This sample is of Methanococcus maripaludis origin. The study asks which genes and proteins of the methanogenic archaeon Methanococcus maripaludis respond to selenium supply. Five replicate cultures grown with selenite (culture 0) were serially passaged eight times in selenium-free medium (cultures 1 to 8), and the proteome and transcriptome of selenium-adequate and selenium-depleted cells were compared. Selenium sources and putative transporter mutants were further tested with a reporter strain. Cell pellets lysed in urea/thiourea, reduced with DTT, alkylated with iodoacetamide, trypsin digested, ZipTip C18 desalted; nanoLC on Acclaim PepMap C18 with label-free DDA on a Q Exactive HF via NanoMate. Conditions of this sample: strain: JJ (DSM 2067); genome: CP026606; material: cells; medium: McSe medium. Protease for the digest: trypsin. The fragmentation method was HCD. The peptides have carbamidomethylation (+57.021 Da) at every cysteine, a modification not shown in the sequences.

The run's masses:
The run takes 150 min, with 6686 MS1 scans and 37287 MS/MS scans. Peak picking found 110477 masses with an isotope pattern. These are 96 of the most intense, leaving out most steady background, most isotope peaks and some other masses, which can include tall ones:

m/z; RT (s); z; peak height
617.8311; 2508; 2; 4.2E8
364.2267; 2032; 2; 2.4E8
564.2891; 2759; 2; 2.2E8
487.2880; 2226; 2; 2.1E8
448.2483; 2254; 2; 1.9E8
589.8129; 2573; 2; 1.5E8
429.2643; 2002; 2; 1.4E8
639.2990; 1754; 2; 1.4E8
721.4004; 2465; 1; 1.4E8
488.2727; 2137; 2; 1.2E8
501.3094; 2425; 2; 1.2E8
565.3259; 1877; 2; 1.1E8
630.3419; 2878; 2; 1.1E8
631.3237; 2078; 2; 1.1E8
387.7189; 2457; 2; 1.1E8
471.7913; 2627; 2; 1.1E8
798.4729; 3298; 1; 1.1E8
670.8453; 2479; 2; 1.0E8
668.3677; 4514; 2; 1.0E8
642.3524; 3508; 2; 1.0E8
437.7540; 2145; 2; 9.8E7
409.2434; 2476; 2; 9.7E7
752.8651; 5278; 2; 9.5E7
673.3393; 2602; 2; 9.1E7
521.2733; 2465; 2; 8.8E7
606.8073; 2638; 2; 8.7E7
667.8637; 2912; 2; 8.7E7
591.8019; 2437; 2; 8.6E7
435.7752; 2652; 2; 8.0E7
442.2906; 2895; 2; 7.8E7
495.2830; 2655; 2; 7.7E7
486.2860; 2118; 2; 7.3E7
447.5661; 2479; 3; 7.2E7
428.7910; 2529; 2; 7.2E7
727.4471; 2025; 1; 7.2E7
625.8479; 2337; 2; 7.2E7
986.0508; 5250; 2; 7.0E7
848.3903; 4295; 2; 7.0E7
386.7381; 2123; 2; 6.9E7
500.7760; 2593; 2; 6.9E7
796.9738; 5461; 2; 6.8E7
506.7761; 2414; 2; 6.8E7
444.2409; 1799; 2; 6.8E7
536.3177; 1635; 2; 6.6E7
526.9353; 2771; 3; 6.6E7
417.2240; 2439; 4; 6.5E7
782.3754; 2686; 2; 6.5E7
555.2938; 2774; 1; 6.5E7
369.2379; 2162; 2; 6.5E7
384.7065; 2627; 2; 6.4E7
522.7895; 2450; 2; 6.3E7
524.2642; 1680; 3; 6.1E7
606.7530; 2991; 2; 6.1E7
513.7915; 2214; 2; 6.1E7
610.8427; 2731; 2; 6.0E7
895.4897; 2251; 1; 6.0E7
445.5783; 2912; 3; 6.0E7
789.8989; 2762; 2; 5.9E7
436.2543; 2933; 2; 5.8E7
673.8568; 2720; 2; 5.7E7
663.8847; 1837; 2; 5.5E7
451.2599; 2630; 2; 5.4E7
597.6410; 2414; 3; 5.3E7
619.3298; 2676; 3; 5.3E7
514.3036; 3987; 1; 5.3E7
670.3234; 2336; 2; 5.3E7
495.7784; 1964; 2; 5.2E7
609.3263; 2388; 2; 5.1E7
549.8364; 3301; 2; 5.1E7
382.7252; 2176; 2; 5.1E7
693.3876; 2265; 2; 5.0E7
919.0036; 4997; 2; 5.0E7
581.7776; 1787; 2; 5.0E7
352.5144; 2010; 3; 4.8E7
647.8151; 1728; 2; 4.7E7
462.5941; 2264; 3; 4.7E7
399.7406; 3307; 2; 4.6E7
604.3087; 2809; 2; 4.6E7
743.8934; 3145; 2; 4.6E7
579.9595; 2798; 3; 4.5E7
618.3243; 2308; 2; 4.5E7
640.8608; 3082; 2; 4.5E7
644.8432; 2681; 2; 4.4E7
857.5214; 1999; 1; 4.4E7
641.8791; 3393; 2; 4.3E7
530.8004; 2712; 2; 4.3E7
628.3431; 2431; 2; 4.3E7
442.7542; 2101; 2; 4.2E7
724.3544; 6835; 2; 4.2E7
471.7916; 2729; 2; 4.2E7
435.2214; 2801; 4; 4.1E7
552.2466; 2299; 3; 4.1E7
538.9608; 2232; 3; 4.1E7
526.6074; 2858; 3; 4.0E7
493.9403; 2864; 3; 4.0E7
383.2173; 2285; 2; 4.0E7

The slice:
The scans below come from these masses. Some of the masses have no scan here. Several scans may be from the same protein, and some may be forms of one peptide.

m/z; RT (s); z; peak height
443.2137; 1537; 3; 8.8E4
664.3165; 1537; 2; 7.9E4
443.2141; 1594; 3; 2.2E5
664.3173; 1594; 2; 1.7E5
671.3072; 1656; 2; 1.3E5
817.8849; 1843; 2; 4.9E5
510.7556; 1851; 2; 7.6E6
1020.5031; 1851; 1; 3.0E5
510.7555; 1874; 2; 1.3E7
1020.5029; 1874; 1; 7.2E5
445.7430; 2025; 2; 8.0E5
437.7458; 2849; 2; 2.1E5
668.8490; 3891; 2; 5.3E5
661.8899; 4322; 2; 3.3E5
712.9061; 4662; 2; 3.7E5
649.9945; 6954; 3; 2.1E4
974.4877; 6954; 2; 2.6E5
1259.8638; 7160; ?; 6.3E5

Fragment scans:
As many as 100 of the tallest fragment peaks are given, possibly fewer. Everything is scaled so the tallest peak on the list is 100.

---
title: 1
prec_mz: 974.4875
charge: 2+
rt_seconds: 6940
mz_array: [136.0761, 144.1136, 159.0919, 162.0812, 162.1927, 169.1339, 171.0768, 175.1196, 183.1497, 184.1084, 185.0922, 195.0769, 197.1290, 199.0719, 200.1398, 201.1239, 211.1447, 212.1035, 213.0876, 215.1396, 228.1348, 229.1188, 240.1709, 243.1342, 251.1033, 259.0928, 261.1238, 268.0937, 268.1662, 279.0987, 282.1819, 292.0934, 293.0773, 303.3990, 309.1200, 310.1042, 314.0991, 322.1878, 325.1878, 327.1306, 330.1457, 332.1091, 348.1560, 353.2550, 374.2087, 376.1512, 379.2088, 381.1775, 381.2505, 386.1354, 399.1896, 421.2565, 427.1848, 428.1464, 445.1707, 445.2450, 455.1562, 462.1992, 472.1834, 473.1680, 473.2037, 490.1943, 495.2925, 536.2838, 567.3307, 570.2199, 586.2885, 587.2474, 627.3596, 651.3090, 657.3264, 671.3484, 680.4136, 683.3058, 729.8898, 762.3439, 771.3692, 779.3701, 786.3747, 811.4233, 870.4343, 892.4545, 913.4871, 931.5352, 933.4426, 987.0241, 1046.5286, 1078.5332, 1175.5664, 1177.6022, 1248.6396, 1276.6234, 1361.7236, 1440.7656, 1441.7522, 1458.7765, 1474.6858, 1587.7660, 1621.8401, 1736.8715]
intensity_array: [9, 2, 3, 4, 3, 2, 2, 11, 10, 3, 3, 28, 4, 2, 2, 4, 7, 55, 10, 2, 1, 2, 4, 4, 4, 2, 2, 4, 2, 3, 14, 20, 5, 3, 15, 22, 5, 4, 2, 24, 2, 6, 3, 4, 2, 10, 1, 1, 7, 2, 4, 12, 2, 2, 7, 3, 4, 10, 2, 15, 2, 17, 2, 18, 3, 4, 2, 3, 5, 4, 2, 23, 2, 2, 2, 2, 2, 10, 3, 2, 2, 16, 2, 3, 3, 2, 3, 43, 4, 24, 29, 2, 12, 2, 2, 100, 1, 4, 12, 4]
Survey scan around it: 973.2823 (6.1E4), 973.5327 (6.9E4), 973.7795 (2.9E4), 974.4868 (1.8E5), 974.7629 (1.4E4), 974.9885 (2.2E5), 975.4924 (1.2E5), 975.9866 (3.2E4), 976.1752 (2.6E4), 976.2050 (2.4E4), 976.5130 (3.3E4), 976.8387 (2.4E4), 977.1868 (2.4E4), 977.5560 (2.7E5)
Putative peptide: NPDYPIAVWIQDDVFR (prob. 99%)
From: Elp3/MiaA/NifB-like radical SAM core domain-containing protein (HNP91_000714, A0A7J9PVG9)
Fragment matches: {"y12": 1458.78, "b2": 212.10, "y8": 1078.53, "y10": 1248.64, "b2-NH3": 195.08, "b3": 327.13, "y9": 1177.60, "b3-NH3": 310.10, "y4": 536.28, "b4": 490.19, "y7": 892.45, "b4-NH3": 473.17, "b3-H2O": 309.12, "int(PIA)": 282.18, "y3": 421.26, "y13": 1621.84, "y11": 1361.72, "y1": 175.12, "int(PD)": 213.09, "a4": 462.20, "y6": 779.37, "int(PDY)": 376.15, "int(PI-CO)": 183.15, "imm Y": 136.08, "int(PI)": 211.14, "int(PIAV)": 381.25, "y14": 1736.87, "int(DY-CO)": 251.10, "y2": 322.19, "y5": 651.31, "b5-NH3": 570.22, "a2": 184.11, "int(PIAVW)": 567.33, "int(YPIA)": 445.25, "int(PD-CO)": 185.09, "int(DY)": 279.10, "b5": 587.25, "imm W": 159.09, "b8": 870.43, "b4-H2O": 472.18, "y12-NH3": 1441.75, "b7": 771.37, "int(PDYPIA)": 657.33, "y13^2+": 811.42, "int(YP)": 261.12, "y12-H2O": 1440.77, "int(PDYP)": 473.20, "b6-NH3": 683.31, "y12^2+": 729.89, "int(YPI)": 374.21, "y6-NH3": 762.34, "int(PDYPI)": 586.29, "int(PIAVWI)": 680.41}

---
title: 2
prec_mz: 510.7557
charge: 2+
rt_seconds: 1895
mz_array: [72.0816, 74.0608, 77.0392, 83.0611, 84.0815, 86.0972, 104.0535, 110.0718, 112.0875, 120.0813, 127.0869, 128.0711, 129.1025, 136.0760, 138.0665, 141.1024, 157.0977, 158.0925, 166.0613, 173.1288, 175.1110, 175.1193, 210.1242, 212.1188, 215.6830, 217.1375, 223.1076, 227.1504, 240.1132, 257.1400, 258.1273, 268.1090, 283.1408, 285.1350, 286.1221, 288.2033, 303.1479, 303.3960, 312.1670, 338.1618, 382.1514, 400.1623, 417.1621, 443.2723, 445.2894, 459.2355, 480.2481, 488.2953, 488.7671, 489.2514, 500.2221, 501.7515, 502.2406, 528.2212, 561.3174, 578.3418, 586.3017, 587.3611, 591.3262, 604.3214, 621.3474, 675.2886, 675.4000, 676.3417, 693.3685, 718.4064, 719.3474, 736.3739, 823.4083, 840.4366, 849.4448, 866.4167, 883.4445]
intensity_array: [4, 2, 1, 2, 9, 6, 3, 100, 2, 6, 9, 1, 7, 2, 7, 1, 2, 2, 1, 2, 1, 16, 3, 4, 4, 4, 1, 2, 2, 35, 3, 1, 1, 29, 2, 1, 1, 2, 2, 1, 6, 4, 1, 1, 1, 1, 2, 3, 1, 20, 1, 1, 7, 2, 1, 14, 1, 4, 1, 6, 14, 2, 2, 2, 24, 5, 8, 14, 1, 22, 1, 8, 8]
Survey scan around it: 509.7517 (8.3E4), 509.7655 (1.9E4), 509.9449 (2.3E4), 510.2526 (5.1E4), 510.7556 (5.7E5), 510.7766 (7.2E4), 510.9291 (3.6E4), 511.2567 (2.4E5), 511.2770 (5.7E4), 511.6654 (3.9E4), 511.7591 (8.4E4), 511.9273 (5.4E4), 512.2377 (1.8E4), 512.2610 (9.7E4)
Putative peptide: HFDGAFK[+43.0058]R (prob. 90%)
From: Transitional endoplasmic reticulum ATPase (HNP88_000152, A0A7J9P876)
Fragment matches: {"imm H": 110.07, "a2": 257.14, "b2": 285.14, "y1": 175.12, "y6": 736.37, "y5": 621.35, "y6-NH3": 719.35, "y7-NH3": 866.42, "y7": 883.44, "parent-NH3^2+": 502.24, "y5-NH3": 604.32, "imm F": 120.08, "b3-H2O": 382.15, "b3": 400.16, "imm R-NH3": 112.09, "y1-NH3": 158.09, "b5": 528.22, "b6": 675.29, "parent-H2O^2+": 501.75, "a5": 500.22}

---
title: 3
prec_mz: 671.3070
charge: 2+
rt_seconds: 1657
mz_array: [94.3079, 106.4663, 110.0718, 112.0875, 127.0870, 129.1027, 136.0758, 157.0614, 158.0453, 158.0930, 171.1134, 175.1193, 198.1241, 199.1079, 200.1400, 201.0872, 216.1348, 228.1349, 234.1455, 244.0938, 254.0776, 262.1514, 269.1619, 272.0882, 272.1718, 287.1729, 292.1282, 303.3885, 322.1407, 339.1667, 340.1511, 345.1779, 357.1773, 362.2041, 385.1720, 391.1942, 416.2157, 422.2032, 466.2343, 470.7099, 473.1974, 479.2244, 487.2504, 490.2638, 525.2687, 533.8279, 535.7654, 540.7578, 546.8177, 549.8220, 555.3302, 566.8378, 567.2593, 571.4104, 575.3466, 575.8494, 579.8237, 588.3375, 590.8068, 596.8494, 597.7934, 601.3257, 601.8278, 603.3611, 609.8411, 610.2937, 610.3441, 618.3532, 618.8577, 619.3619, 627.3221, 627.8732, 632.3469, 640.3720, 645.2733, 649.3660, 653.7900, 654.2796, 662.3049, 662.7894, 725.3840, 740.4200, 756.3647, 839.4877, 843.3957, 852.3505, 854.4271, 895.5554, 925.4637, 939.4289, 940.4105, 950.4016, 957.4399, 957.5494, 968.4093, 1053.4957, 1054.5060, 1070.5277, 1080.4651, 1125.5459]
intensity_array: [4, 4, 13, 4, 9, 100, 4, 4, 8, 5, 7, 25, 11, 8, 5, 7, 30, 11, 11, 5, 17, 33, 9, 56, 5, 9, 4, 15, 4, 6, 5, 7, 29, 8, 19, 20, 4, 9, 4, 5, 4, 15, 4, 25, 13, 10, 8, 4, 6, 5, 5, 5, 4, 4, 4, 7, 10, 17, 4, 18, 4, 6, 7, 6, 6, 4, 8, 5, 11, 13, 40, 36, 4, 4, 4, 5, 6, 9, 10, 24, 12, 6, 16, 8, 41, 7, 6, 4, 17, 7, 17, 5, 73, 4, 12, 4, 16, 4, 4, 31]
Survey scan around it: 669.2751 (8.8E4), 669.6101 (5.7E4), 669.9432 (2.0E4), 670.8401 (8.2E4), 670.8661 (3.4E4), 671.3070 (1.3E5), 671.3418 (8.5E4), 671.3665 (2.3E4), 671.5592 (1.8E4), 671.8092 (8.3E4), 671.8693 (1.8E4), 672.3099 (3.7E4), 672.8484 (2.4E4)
Putative peptide: [+27.9949]-ENINSEHVESR (prob. 90%)
From: Transitional endoplasmic reticulum ATPase (HNP88_000152, A0A7J9P876)
Fragment matches: {"y8": 957.44, "b2": 272.09, "y7": 843.40, "y5": 627.32, "y2": 262.15, "a3": 357.18, "y1": 175.12, "y4": 490.26, "parent-NH3^2+": 662.79, "y3": 391.19, "b3": 385.17, "b2-H2O": 254.08, "y8-NH3": 940.41, "y6": 756.36, "y8^2+": 479.22, "imm H": 110.07, "int(NI)": 228.13, "parent-H2O^2+": 662.30, "y7^2+": 422.20, "y9^2+": 535.77, "b1": 158.05, "y8-H2O": 939.43, "b7": 852.35, "y8-NH3^2+": 470.71, "int(NI-CO)": 200.14, "a2": 244.09, "y1-NH3": 158.09, "y9": 1070.53, "imm R-NH3": 112.09, "y5-NH3": 610.29, "b9": 1080.47, "y9-NH3": 1053.50}

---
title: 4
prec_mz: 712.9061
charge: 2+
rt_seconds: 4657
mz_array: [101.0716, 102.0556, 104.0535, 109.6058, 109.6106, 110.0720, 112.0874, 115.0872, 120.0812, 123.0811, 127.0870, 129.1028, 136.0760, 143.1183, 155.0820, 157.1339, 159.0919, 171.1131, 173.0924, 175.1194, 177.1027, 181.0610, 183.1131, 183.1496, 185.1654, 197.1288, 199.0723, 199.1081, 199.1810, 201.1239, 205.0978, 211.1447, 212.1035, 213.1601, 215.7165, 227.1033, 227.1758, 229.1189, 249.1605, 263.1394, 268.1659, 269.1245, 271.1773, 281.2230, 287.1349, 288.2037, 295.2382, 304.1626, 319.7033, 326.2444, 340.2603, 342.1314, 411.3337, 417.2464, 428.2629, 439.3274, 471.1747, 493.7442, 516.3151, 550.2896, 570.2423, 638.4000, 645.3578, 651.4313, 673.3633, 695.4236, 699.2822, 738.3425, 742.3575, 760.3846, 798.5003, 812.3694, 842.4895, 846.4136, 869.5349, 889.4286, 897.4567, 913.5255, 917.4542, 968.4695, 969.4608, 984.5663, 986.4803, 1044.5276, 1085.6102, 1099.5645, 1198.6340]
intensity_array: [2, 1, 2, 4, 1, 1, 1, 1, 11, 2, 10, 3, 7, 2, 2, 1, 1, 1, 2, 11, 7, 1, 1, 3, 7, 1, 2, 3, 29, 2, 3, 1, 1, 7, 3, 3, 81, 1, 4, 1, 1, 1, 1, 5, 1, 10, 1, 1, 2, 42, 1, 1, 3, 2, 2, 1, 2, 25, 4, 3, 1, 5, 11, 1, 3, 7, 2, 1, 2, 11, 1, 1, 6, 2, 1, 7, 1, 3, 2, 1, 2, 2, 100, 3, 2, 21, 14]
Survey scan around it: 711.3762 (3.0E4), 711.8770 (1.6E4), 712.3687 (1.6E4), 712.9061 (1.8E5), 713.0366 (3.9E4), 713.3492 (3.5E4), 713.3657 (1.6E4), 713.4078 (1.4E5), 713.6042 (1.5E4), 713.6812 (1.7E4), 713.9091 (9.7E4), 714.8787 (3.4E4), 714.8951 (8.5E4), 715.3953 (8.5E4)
Putative peptide: LLVLPEDEVEIR (prob. 99%)
From: Uncharacterized protein (MMJJ_02190, A0A2L1C8D3)
Fragment matches: {"y8": 986.48, "b2": 227.18, "b3": 326.24, "a2": 199.18, "y8^2+": 493.74, "y9": 1099.56, "y10": 1198.63, "y5": 645.36, "y1": 175.12, "y6": 760.38, "y2": 288.20, "int(LV-CO)": 185.17, "y7": 889.43, "int(LV)": 213.16, "y4": 516.32, "int(PE)": 227.10, "y9^2+": 550.29, "a4": 411.33, "int(LP-CO)": 183.15, "int(PE-CO)": 199.11, "int(PEDEVE)": 699.28, "y3": 417.25, "int(PEDE)": 471.17, "int(EV-CO)": 201.12, "y8-NH3": 969.46, "int(PEDEV)": 570.24, "int(LP)": 211.14, "b4": 439.33, "imm R-NH3": 112.09, "int(EV)": 229.12, "y2-NH3": 271.18, "y8-H2O": 968.47, "imm E": 102.06, "int(PED)": 342.13}

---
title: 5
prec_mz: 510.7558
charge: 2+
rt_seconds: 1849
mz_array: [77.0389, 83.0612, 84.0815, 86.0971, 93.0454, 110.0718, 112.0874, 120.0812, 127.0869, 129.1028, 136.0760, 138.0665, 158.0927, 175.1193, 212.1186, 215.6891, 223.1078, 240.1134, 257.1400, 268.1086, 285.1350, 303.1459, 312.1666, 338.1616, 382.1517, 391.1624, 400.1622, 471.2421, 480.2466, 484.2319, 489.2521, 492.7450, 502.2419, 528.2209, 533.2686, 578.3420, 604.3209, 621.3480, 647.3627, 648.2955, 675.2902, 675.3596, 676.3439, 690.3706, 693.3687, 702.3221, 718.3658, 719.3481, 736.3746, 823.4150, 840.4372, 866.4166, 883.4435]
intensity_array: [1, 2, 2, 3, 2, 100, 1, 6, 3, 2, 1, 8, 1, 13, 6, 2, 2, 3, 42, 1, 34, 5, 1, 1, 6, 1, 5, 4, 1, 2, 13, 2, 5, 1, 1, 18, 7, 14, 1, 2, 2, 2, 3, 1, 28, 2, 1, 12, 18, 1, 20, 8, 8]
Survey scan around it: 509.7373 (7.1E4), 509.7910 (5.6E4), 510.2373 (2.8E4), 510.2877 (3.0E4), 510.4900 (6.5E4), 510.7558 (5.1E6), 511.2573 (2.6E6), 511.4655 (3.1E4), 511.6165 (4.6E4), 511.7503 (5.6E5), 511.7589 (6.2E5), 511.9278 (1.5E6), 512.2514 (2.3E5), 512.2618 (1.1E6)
The same precursor as scan 2. The peaks in common include scan 2's b2, b3, b5, b6, y1, y5, y6 and y7.
Putative peptide: HFDGAFK[+43.0058]R (prob. 90%)
From: Transitional endoplasmic reticulum ATPase (HNP88_000152, A0A7J9P876)
Fragment matches: {"imm H": 110.07, "a2": 257.14, "b2": 285.14, "y6": 736.37, "y5": 621.35, "y1": 175.12, "y6-NH3": 719.35, "y7-NH3": 866.42, "y7": 883.44, "y5-NH3": 604.32, "imm F": 120.08, "b3-H2O": 382.15, "b3": 400.16, "parent-NH3^2+": 502.24, "b6": 675.29, "b5": 528.22, "y1-NH3": 158.09, "int(FDGA)": 391.16, "imm R-NH3": 112.09, "y6-H2O": 718.37}

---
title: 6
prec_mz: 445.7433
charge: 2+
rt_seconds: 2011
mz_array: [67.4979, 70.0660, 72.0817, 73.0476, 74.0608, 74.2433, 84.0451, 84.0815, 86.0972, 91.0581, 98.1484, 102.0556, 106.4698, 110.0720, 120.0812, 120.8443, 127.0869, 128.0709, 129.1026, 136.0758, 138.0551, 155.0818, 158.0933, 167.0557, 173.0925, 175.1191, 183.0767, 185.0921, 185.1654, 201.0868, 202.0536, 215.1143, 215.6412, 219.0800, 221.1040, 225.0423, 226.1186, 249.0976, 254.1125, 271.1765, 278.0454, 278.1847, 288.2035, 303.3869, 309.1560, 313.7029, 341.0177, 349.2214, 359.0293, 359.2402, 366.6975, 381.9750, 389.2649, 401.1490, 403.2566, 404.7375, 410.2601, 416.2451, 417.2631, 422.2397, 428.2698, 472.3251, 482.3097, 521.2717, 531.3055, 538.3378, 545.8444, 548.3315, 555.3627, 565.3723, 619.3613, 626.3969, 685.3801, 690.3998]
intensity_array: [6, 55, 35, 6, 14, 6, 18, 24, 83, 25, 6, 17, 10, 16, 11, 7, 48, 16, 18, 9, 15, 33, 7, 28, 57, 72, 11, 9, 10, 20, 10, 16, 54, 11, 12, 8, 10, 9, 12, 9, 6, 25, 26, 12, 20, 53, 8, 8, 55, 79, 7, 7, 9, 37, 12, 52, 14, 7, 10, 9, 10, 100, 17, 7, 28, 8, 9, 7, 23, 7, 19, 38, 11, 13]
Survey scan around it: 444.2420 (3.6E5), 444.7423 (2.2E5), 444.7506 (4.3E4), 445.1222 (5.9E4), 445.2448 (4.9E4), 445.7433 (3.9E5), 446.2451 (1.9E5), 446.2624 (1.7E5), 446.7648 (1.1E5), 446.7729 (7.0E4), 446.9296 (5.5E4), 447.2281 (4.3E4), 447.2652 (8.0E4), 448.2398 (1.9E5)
Putative peptide: EAAM[+15.9949]IALR (prob. 99%)
From: Transitional endoplasmic reticulum ATPase (HNP88_000152, A0A7J9P876)
Fragment matches: {"y4": 472.33, "imm L/I": 86.10, "y3": 359.24, "y1": 175.12, "a2": 173.09, "y6-CH4SO": 626.40, "b4-H2O": 401.15, "y2": 288.20, "y5-CH4SO": 555.36, "b2": 201.09, "y5": 619.36, "imm E-H2O": 84.05, "a1": 102.06, "y6": 690.40, "b3-H2O": 254.11, "b2-H2O": 183.08, "y2-NH3": 271.18, "y1-NH3": 158.09}

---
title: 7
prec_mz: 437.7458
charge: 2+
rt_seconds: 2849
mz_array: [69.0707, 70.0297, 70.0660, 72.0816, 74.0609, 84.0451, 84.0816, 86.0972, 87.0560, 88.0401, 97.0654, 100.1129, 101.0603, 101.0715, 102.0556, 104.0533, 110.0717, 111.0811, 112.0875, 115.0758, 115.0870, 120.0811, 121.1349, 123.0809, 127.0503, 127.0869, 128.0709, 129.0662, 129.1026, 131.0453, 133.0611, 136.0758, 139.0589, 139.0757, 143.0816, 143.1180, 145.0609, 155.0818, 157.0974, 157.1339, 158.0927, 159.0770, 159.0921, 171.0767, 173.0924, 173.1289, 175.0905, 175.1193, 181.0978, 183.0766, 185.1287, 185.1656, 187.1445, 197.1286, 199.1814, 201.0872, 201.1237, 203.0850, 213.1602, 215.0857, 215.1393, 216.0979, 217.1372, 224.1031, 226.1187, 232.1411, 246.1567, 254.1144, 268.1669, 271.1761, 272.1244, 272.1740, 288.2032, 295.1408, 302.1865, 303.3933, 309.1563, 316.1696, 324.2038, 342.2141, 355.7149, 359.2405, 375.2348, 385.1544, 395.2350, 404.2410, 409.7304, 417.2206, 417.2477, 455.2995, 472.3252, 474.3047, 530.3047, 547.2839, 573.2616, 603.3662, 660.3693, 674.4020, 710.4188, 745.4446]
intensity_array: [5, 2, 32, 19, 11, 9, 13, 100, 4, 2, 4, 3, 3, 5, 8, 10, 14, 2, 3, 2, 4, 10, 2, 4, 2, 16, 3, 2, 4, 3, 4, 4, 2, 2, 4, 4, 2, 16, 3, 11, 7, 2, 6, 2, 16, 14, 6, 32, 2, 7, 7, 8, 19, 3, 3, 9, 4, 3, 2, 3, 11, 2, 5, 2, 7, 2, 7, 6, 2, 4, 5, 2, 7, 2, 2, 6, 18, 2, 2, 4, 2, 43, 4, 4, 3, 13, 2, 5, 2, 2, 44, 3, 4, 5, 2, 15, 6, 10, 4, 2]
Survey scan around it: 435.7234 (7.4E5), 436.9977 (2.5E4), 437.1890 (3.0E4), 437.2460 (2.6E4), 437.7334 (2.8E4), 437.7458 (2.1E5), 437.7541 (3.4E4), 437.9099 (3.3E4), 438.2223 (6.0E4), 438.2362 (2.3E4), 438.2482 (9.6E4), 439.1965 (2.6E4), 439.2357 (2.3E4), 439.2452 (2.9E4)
Compared with scan 6, this peptide measures about 16.00 Da lighter. The peaks in common include scan 6's b2, y1, y2, y3 and y4. Moved by the same mass: scan 6's y5 to 603.37, y6 to 674.40.
Putative peptide: EAAMIALR (prob. 99%)
From: Transitional endoplasmic reticulum ATPase (HNP88_000152, A0A7J9P876)
Fragment matches: {"imm L/I": 86.10, "y4": 472.33, "y3": 359.24, "y1": 175.12, "a2": 173.09, "y5": 603.37, "int(IA-CO)": 157.13, "y6": 674.40, "imm M": 104.05, "b2": 201.09, "imm E-H2O": 84.05, "a1": 102.06, "b2-H2O": 183.08, "int(IA)": 185.13, "y2": 288.20, "y1-NH3": 158.09, "b3-H2O": 254.11, "int(AM-CO)": 175.09, "b3": 272.12, "y2-NH3": 271.18, "y3-NH3": 342.21, "int(AA-CO)": 115.09, "b4-H2O": 385.15, "int(AA)": 143.08, "int(AM)": 203.09, "imm R-NH3": 112.09, "int(AMI)": 316.17, "y5^2+": 302.19, "y7": 745.44, "y4-NH3": 455.30}

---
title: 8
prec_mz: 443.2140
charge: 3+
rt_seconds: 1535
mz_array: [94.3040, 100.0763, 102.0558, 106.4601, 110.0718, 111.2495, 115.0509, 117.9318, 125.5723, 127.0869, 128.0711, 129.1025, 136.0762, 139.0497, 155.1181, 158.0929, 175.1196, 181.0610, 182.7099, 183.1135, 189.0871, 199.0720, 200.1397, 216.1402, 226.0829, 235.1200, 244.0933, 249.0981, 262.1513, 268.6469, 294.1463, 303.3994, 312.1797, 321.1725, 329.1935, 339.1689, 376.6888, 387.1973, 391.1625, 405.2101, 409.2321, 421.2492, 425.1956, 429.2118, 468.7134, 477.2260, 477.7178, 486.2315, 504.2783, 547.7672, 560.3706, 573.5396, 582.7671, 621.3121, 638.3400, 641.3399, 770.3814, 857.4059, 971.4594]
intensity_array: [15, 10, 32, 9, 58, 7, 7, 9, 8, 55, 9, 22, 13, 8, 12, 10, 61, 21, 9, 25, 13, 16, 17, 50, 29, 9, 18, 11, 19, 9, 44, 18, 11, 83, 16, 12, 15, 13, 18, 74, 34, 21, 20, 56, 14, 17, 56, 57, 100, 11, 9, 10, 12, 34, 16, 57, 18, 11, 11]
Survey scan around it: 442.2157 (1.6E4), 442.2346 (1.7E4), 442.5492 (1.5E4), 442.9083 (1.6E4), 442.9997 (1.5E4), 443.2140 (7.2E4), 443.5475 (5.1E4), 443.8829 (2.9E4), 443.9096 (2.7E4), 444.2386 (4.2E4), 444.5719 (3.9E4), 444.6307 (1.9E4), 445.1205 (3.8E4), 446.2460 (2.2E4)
Putative peptide: ENINSEHVE[+14.0157]SR (prob. 90%)
From: Transitional endoplasmic reticulum ATPase (HNP88_000152, A0A7J9P876)
Fragment matches: {"y4": 504.28, "y5^2+": 321.17, "y3": 405.21, "y1": 175.12, "imm H": 110.07, "y8^2+": 486.23, "y5": 641.34, "y7^2+": 429.21, "y8-NH3^2+": 477.72, "a1": 102.06, "b2-H2O": 226.08, "y2": 262.15, "y6": 770.38, "b2": 244.09, "y8-H2O^2+": 477.23, "y6-H2O^2+": 376.69, "y3-H2O": 387.20, "b3-H2O": 339.17, "y8": 971.46, "y7": 857.41, "y1-NH3": 158.09}

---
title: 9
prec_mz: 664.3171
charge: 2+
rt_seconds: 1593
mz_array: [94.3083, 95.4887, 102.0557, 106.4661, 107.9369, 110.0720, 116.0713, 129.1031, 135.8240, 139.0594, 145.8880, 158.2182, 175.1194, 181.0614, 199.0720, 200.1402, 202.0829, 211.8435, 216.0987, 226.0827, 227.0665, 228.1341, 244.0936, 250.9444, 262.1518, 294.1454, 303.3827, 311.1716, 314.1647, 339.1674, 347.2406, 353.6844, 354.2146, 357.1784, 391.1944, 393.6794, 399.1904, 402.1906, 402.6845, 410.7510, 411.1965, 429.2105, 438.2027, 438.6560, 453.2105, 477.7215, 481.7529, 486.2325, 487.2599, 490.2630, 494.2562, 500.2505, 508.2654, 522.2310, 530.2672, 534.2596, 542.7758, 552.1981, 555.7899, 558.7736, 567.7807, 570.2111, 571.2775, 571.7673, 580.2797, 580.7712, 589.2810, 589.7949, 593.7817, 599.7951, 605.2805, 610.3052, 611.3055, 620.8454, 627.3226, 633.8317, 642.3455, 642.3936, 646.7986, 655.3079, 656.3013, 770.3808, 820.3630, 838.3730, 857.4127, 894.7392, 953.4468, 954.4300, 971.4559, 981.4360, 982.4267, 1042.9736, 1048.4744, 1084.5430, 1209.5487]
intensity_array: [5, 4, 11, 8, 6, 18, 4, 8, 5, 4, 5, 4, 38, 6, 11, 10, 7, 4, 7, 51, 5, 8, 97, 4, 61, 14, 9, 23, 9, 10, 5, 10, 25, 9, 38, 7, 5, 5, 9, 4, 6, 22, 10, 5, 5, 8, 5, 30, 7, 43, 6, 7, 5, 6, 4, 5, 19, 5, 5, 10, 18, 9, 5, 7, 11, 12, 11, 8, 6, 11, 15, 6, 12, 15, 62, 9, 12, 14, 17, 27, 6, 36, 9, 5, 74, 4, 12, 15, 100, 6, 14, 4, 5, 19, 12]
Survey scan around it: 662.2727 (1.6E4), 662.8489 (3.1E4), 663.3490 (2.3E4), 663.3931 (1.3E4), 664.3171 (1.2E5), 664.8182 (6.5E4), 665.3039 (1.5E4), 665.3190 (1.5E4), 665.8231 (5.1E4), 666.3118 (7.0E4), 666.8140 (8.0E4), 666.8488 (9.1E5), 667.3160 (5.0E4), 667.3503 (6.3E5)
Same neutral mass as scan 8, at another charge. A modification may sit on another residue here, which would move the fragments between the two sites. The peaks in common include scan 8's b2, y1, y2, y6, y7, y7^2+, y8 and y8^2+.
Putative peptide: ENINSE[+14.0157]HVESR (prob. 90%)
From: Transitional endoplasmic reticulum ATPase (HNP88_000152, A0A7J9P876)
Fragment matches: {"y8": 971.46, "b2": 244.09, "y7": 857.41, "y5": 627.32, "y2": 262.15, "b2-H2O": 226.08, "y4": 490.26, "y3": 391.19, "y1": 175.12, "y6": 770.38, "y8^2+": 486.23, "parent-H2O^2+": 655.31, "y7^2+": 429.21, "y9^2+": 542.78, "y9": 1084.54, "imm H": 110.07, "y8-NH3": 954.43, "y8-H2O": 953.45, "a1": 102.06, "y10^2+": 599.80, "int(NI-CO)": 200.14, "b3-H2O": 339.17, "b3": 357.18, "y5^2+": 314.16, "b7-H2O": 820.36, "y8-NH3^2+": 477.72, "int(NI)": 228.13, "a2": 216.10, "int(NS)": 202.08, "b4-H2O": 453.21, "y9-NH3^2+": 534.26, "b2-NH3": 227.07, "b7": 838.37, "b9-H2O": 1048.47}

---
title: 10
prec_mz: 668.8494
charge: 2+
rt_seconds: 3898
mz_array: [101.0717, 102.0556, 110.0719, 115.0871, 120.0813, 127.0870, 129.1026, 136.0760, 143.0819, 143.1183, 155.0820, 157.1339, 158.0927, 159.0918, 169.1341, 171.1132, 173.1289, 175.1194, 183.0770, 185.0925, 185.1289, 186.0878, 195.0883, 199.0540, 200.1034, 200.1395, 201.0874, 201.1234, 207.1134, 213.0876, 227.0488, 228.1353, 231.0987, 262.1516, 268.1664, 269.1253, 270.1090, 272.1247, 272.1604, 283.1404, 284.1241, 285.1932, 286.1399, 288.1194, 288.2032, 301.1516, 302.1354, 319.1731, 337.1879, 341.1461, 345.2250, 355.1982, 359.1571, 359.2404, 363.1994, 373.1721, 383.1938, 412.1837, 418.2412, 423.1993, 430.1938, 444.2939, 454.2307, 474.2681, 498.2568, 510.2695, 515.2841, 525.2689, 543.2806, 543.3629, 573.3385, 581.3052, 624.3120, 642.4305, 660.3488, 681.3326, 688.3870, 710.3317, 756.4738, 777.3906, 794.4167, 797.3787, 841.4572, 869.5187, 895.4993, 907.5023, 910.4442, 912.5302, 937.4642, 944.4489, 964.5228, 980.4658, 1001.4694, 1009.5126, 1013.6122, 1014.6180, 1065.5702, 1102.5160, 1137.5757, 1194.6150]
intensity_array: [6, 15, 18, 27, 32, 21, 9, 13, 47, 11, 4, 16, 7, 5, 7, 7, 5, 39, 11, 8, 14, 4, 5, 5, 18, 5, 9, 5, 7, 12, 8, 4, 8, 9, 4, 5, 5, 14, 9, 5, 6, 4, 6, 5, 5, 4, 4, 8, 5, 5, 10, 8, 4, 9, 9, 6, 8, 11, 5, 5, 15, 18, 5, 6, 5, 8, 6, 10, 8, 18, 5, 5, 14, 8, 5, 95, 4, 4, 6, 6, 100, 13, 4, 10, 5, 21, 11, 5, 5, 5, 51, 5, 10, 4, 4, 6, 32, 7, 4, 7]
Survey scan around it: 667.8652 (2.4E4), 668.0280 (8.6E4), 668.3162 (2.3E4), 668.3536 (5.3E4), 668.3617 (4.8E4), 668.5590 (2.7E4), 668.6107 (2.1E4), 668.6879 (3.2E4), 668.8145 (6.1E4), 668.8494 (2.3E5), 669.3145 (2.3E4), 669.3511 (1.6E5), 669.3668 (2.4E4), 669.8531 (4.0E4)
Putative peptide: AAETGILGNFTSR (prob. 99%)
From: Probable glucose-6-phosphate isomerase (pgi, A0A8T4CQG7)
Fragment matches: {"y7": 794.42, "y6": 681.33, "y9": 964.52, "b2": 143.08, "y1": 175.12, "y10": 1065.57, "imm F": 120.08, "a2": 115.09, "y8": 907.50, "imm E": 102.06, "b5": 430.19, "y5": 624.31, "b3": 272.12, "int(ET-H2O)": 213.09, "int(GI-CO)": 143.12, "int(AE-H2O)": 183.08, "b5-H2O": 412.18, "b6-H2O": 525.27, "y3": 363.20, "int(TGI)": 272.16, "int(AE)": 201.09, "y2": 262.15, "b6": 543.28, "int(ET)": 231.10, "y4": 510.27, "int(GI)": 171.11, "y11": 1194.62, "y1-NH3": 158.09, "a6": 515.28, "y7-NH3": 777.39, "b4": 373.17, "int(AET-H2O)": 284.12, "int(ETG)": 288.12, "int(ETG-H2O)": 270.11, "int(AETG)": 359.16, "int(AET)": 302.14}

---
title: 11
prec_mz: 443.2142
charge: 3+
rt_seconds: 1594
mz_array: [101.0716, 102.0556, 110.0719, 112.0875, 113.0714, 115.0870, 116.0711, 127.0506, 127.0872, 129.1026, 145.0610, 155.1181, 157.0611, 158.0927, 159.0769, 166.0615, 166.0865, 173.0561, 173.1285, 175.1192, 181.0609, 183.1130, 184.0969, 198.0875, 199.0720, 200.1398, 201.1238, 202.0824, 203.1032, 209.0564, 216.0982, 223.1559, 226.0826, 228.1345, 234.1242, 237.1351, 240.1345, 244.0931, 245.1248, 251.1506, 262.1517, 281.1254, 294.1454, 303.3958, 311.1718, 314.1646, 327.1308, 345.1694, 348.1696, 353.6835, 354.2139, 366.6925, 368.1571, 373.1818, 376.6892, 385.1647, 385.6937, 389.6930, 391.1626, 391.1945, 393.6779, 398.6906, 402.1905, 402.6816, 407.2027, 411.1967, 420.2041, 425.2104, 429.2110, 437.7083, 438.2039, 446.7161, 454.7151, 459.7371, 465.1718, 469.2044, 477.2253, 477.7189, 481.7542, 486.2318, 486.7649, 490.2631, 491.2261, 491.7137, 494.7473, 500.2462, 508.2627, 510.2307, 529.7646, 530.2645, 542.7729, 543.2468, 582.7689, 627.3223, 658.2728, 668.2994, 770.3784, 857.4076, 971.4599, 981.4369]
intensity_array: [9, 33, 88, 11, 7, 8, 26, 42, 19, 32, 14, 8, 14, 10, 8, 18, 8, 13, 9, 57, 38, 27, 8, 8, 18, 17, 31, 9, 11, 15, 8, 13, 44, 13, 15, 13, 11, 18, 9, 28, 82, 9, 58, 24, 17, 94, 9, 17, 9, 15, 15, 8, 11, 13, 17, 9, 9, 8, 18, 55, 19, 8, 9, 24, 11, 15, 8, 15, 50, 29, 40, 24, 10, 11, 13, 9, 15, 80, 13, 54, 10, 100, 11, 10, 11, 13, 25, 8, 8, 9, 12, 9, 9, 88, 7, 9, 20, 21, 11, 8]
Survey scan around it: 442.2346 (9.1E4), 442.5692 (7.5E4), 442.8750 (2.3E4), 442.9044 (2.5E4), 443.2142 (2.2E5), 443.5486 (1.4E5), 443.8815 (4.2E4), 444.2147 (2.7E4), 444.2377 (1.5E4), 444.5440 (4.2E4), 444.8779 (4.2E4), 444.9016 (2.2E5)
Same precursor as scan 8. A modification may sit on another residue here, which would move the fragments between the two sites. The peaks in common include that scan's b2, y1, y2, y6, y7, y7^2+, y8 and y8^2+.
Putative peptide: ENINSE[+14.0157]HVESR (prob. 90%)
From: Transitional endoplasmic reticulum ATPase (HNP88_000152, A0A7J9P876)
Fragment matches: {"y4": 490.26, "y5^2+": 314.16, "y5": 627.32, "imm H": 110.07, "y2": 262.15, "y8-NH3^2+": 477.72, "y1": 175.12, "y3": 391.19, "y8^2+": 486.23, "y7^2+": 429.21, "b2-H2O": 226.08, "a1": 102.06, "y7": 857.41, "y6": 770.38, "b2": 244.09, "int(NI-CO)": 200.14, "y6-H2O^2+": 376.69, "y8-H2O^2+": 477.23, "int(NI)": 228.13, "int(HV)": 237.14, "y3-H2O": 373.18, "y9^2+": 542.77, "imm R-NH3": 112.09, "y8": 971.46, "int(SE[+14.0157]H)": 368.16, "y1-NH3": 158.09, "y6^2+": 385.69, "int(E[+14.0157]H)": 281.13, "int(NS)": 202.08, "y2-NH3": 245.12, "a2": 216.10, "y7-H2O^2+": 420.20}

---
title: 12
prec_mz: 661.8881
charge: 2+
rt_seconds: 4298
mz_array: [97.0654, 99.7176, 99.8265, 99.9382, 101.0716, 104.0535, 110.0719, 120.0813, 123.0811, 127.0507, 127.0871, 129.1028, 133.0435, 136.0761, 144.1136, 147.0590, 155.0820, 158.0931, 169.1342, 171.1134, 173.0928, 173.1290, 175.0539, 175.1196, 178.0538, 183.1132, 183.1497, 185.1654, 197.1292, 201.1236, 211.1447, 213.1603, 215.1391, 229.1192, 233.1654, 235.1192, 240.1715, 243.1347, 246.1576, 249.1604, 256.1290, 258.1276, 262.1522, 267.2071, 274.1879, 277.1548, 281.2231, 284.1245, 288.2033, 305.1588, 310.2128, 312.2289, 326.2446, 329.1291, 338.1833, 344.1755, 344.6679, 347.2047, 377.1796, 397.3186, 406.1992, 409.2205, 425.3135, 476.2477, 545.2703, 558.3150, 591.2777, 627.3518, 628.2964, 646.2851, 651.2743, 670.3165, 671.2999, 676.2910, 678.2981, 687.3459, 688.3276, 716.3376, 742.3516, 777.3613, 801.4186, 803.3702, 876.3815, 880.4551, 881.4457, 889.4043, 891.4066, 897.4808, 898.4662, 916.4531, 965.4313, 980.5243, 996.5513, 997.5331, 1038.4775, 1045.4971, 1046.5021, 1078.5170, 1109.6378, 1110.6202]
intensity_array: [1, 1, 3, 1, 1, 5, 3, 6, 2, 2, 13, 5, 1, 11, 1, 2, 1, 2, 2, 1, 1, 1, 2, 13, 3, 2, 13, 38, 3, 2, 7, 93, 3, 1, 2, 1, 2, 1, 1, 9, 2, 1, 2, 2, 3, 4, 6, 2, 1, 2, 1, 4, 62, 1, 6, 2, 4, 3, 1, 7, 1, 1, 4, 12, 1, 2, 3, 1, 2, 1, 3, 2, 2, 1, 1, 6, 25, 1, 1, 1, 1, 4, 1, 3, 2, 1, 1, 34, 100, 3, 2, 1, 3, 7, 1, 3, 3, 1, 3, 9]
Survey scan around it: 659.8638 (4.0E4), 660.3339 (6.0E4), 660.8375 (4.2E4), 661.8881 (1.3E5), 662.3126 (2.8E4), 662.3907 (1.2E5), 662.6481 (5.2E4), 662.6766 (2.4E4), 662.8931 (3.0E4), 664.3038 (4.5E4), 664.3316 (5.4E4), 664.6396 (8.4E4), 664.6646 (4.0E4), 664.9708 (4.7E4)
Putative peptide: IVLVPIPN[+0.9840]ETAR (prob. 99%)
From: Transitional endoplasmic reticulum ATPase (HNP88_000152, A0A7J9P876)
Fragment matches: {"y8": 898.47, "b2": 213.16, "b3": 326.24, "a2": 185.17, "y6": 688.33, "y1": 175.12, "int(PI-CO)": 183.15, "y4": 476.25, "y10": 1110.62, "int(PI)": 211.14, "y9": 997.53, "a4": 397.32, "y6^2+": 344.67, "b4": 425.31, "int(VLV)": 312.23, "y8-H2O": 880.46, "y3": 347.20, "y5": 591.28, "int(VP)": 197.13, "y6-NH3": 671.30, "y6-H2O": 670.32, "y8-NH3": 881.45, "y1-NH3": 158.09, "int(VP-CO)": 169.13, "int(LVP)": 310.21, "int(TA-H2O)": 155.08, "y7": 801.42, "int(TA)": 173.09, "y2": 246.16}

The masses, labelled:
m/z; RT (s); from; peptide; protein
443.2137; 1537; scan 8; ENINSEHVE[+14.0157]SR; Transitional endoplasmic reticulum ATPase (A0A7J9P876)
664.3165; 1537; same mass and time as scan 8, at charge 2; ENINSEHVE[+14.0157]SR; Transitional endoplasmic reticulum ATPase (A0A7J9P876)
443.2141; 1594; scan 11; ENINSE[+14.0157]HVESR; Transitional endoplasmic reticulum ATPase (A0A7J9P876)
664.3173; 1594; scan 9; ENINSE[+14.0157]HVESR; Transitional endoplasmic reticulum ATPase (A0A7J9P876)
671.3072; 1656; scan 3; [+27.9949]-ENINSEHVESR; Transitional endoplasmic reticulum ATPase (A0A7J9P876)
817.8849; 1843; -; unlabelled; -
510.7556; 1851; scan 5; HFDGAFK[+43.0058]R; Transitional endoplasmic reticulum ATPase (A0A7J9P876)
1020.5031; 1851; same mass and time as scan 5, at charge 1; HFDGAFK[+43.0058]R; Transitional endoplasmic reticulum ATPase (A0A7J9P876)
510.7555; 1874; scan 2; HFDGAFK[+43.0058]R; Transitional endoplasmic reticulum ATPase (A0A7J9P876)
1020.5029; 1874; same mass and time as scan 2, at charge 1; HFDGAFK[+43.0058]R; Transitional endoplasmic reticulum ATPase (A0A7J9P876)
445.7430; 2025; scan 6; EAAM[+15.9949]IALR; Transitional endoplasmic reticulum ATPase (A0A7J9P876)
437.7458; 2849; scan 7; EAAMIALR; Transitional endoplasmic reticulum ATPase (A0A7J9P876)
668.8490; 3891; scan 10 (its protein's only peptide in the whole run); AAETGILGNFTSR; pgi (rests on one peptide)
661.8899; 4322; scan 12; IVLVPIPN[+0.9840]ETAR; Transitional endoplasmic reticulum ATPase (A0A7J9P876)
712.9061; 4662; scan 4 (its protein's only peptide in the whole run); LLVLPEDEVEIR; Uncharacterized protein (A0A2L1C8D3) (rests on one peptide)
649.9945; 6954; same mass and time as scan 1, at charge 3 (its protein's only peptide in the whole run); NPDYPIAVWIQDDVFR; Elp3/MiaA/NifB-like radical SAM core domain-containing protein (A0A7J9PVG9) (rests on one peptide)
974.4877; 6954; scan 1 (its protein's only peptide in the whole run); NPDYPIAVWIQDDVFR; Elp3/MiaA/NifB-like radical SAM core domain-containing protein (A0A7J9PVG9) (rests on one peptide)
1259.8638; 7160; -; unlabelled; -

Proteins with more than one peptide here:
- Scans 2, 3, 5, 6, 7, 8, 9, 11 and 12: 4 peptides of Transitional endoplasmic reticulum ATPase (HNP88_000152, A0A7J9P876). These scans cover residues 671-682 and 722-748 of its 788 residues.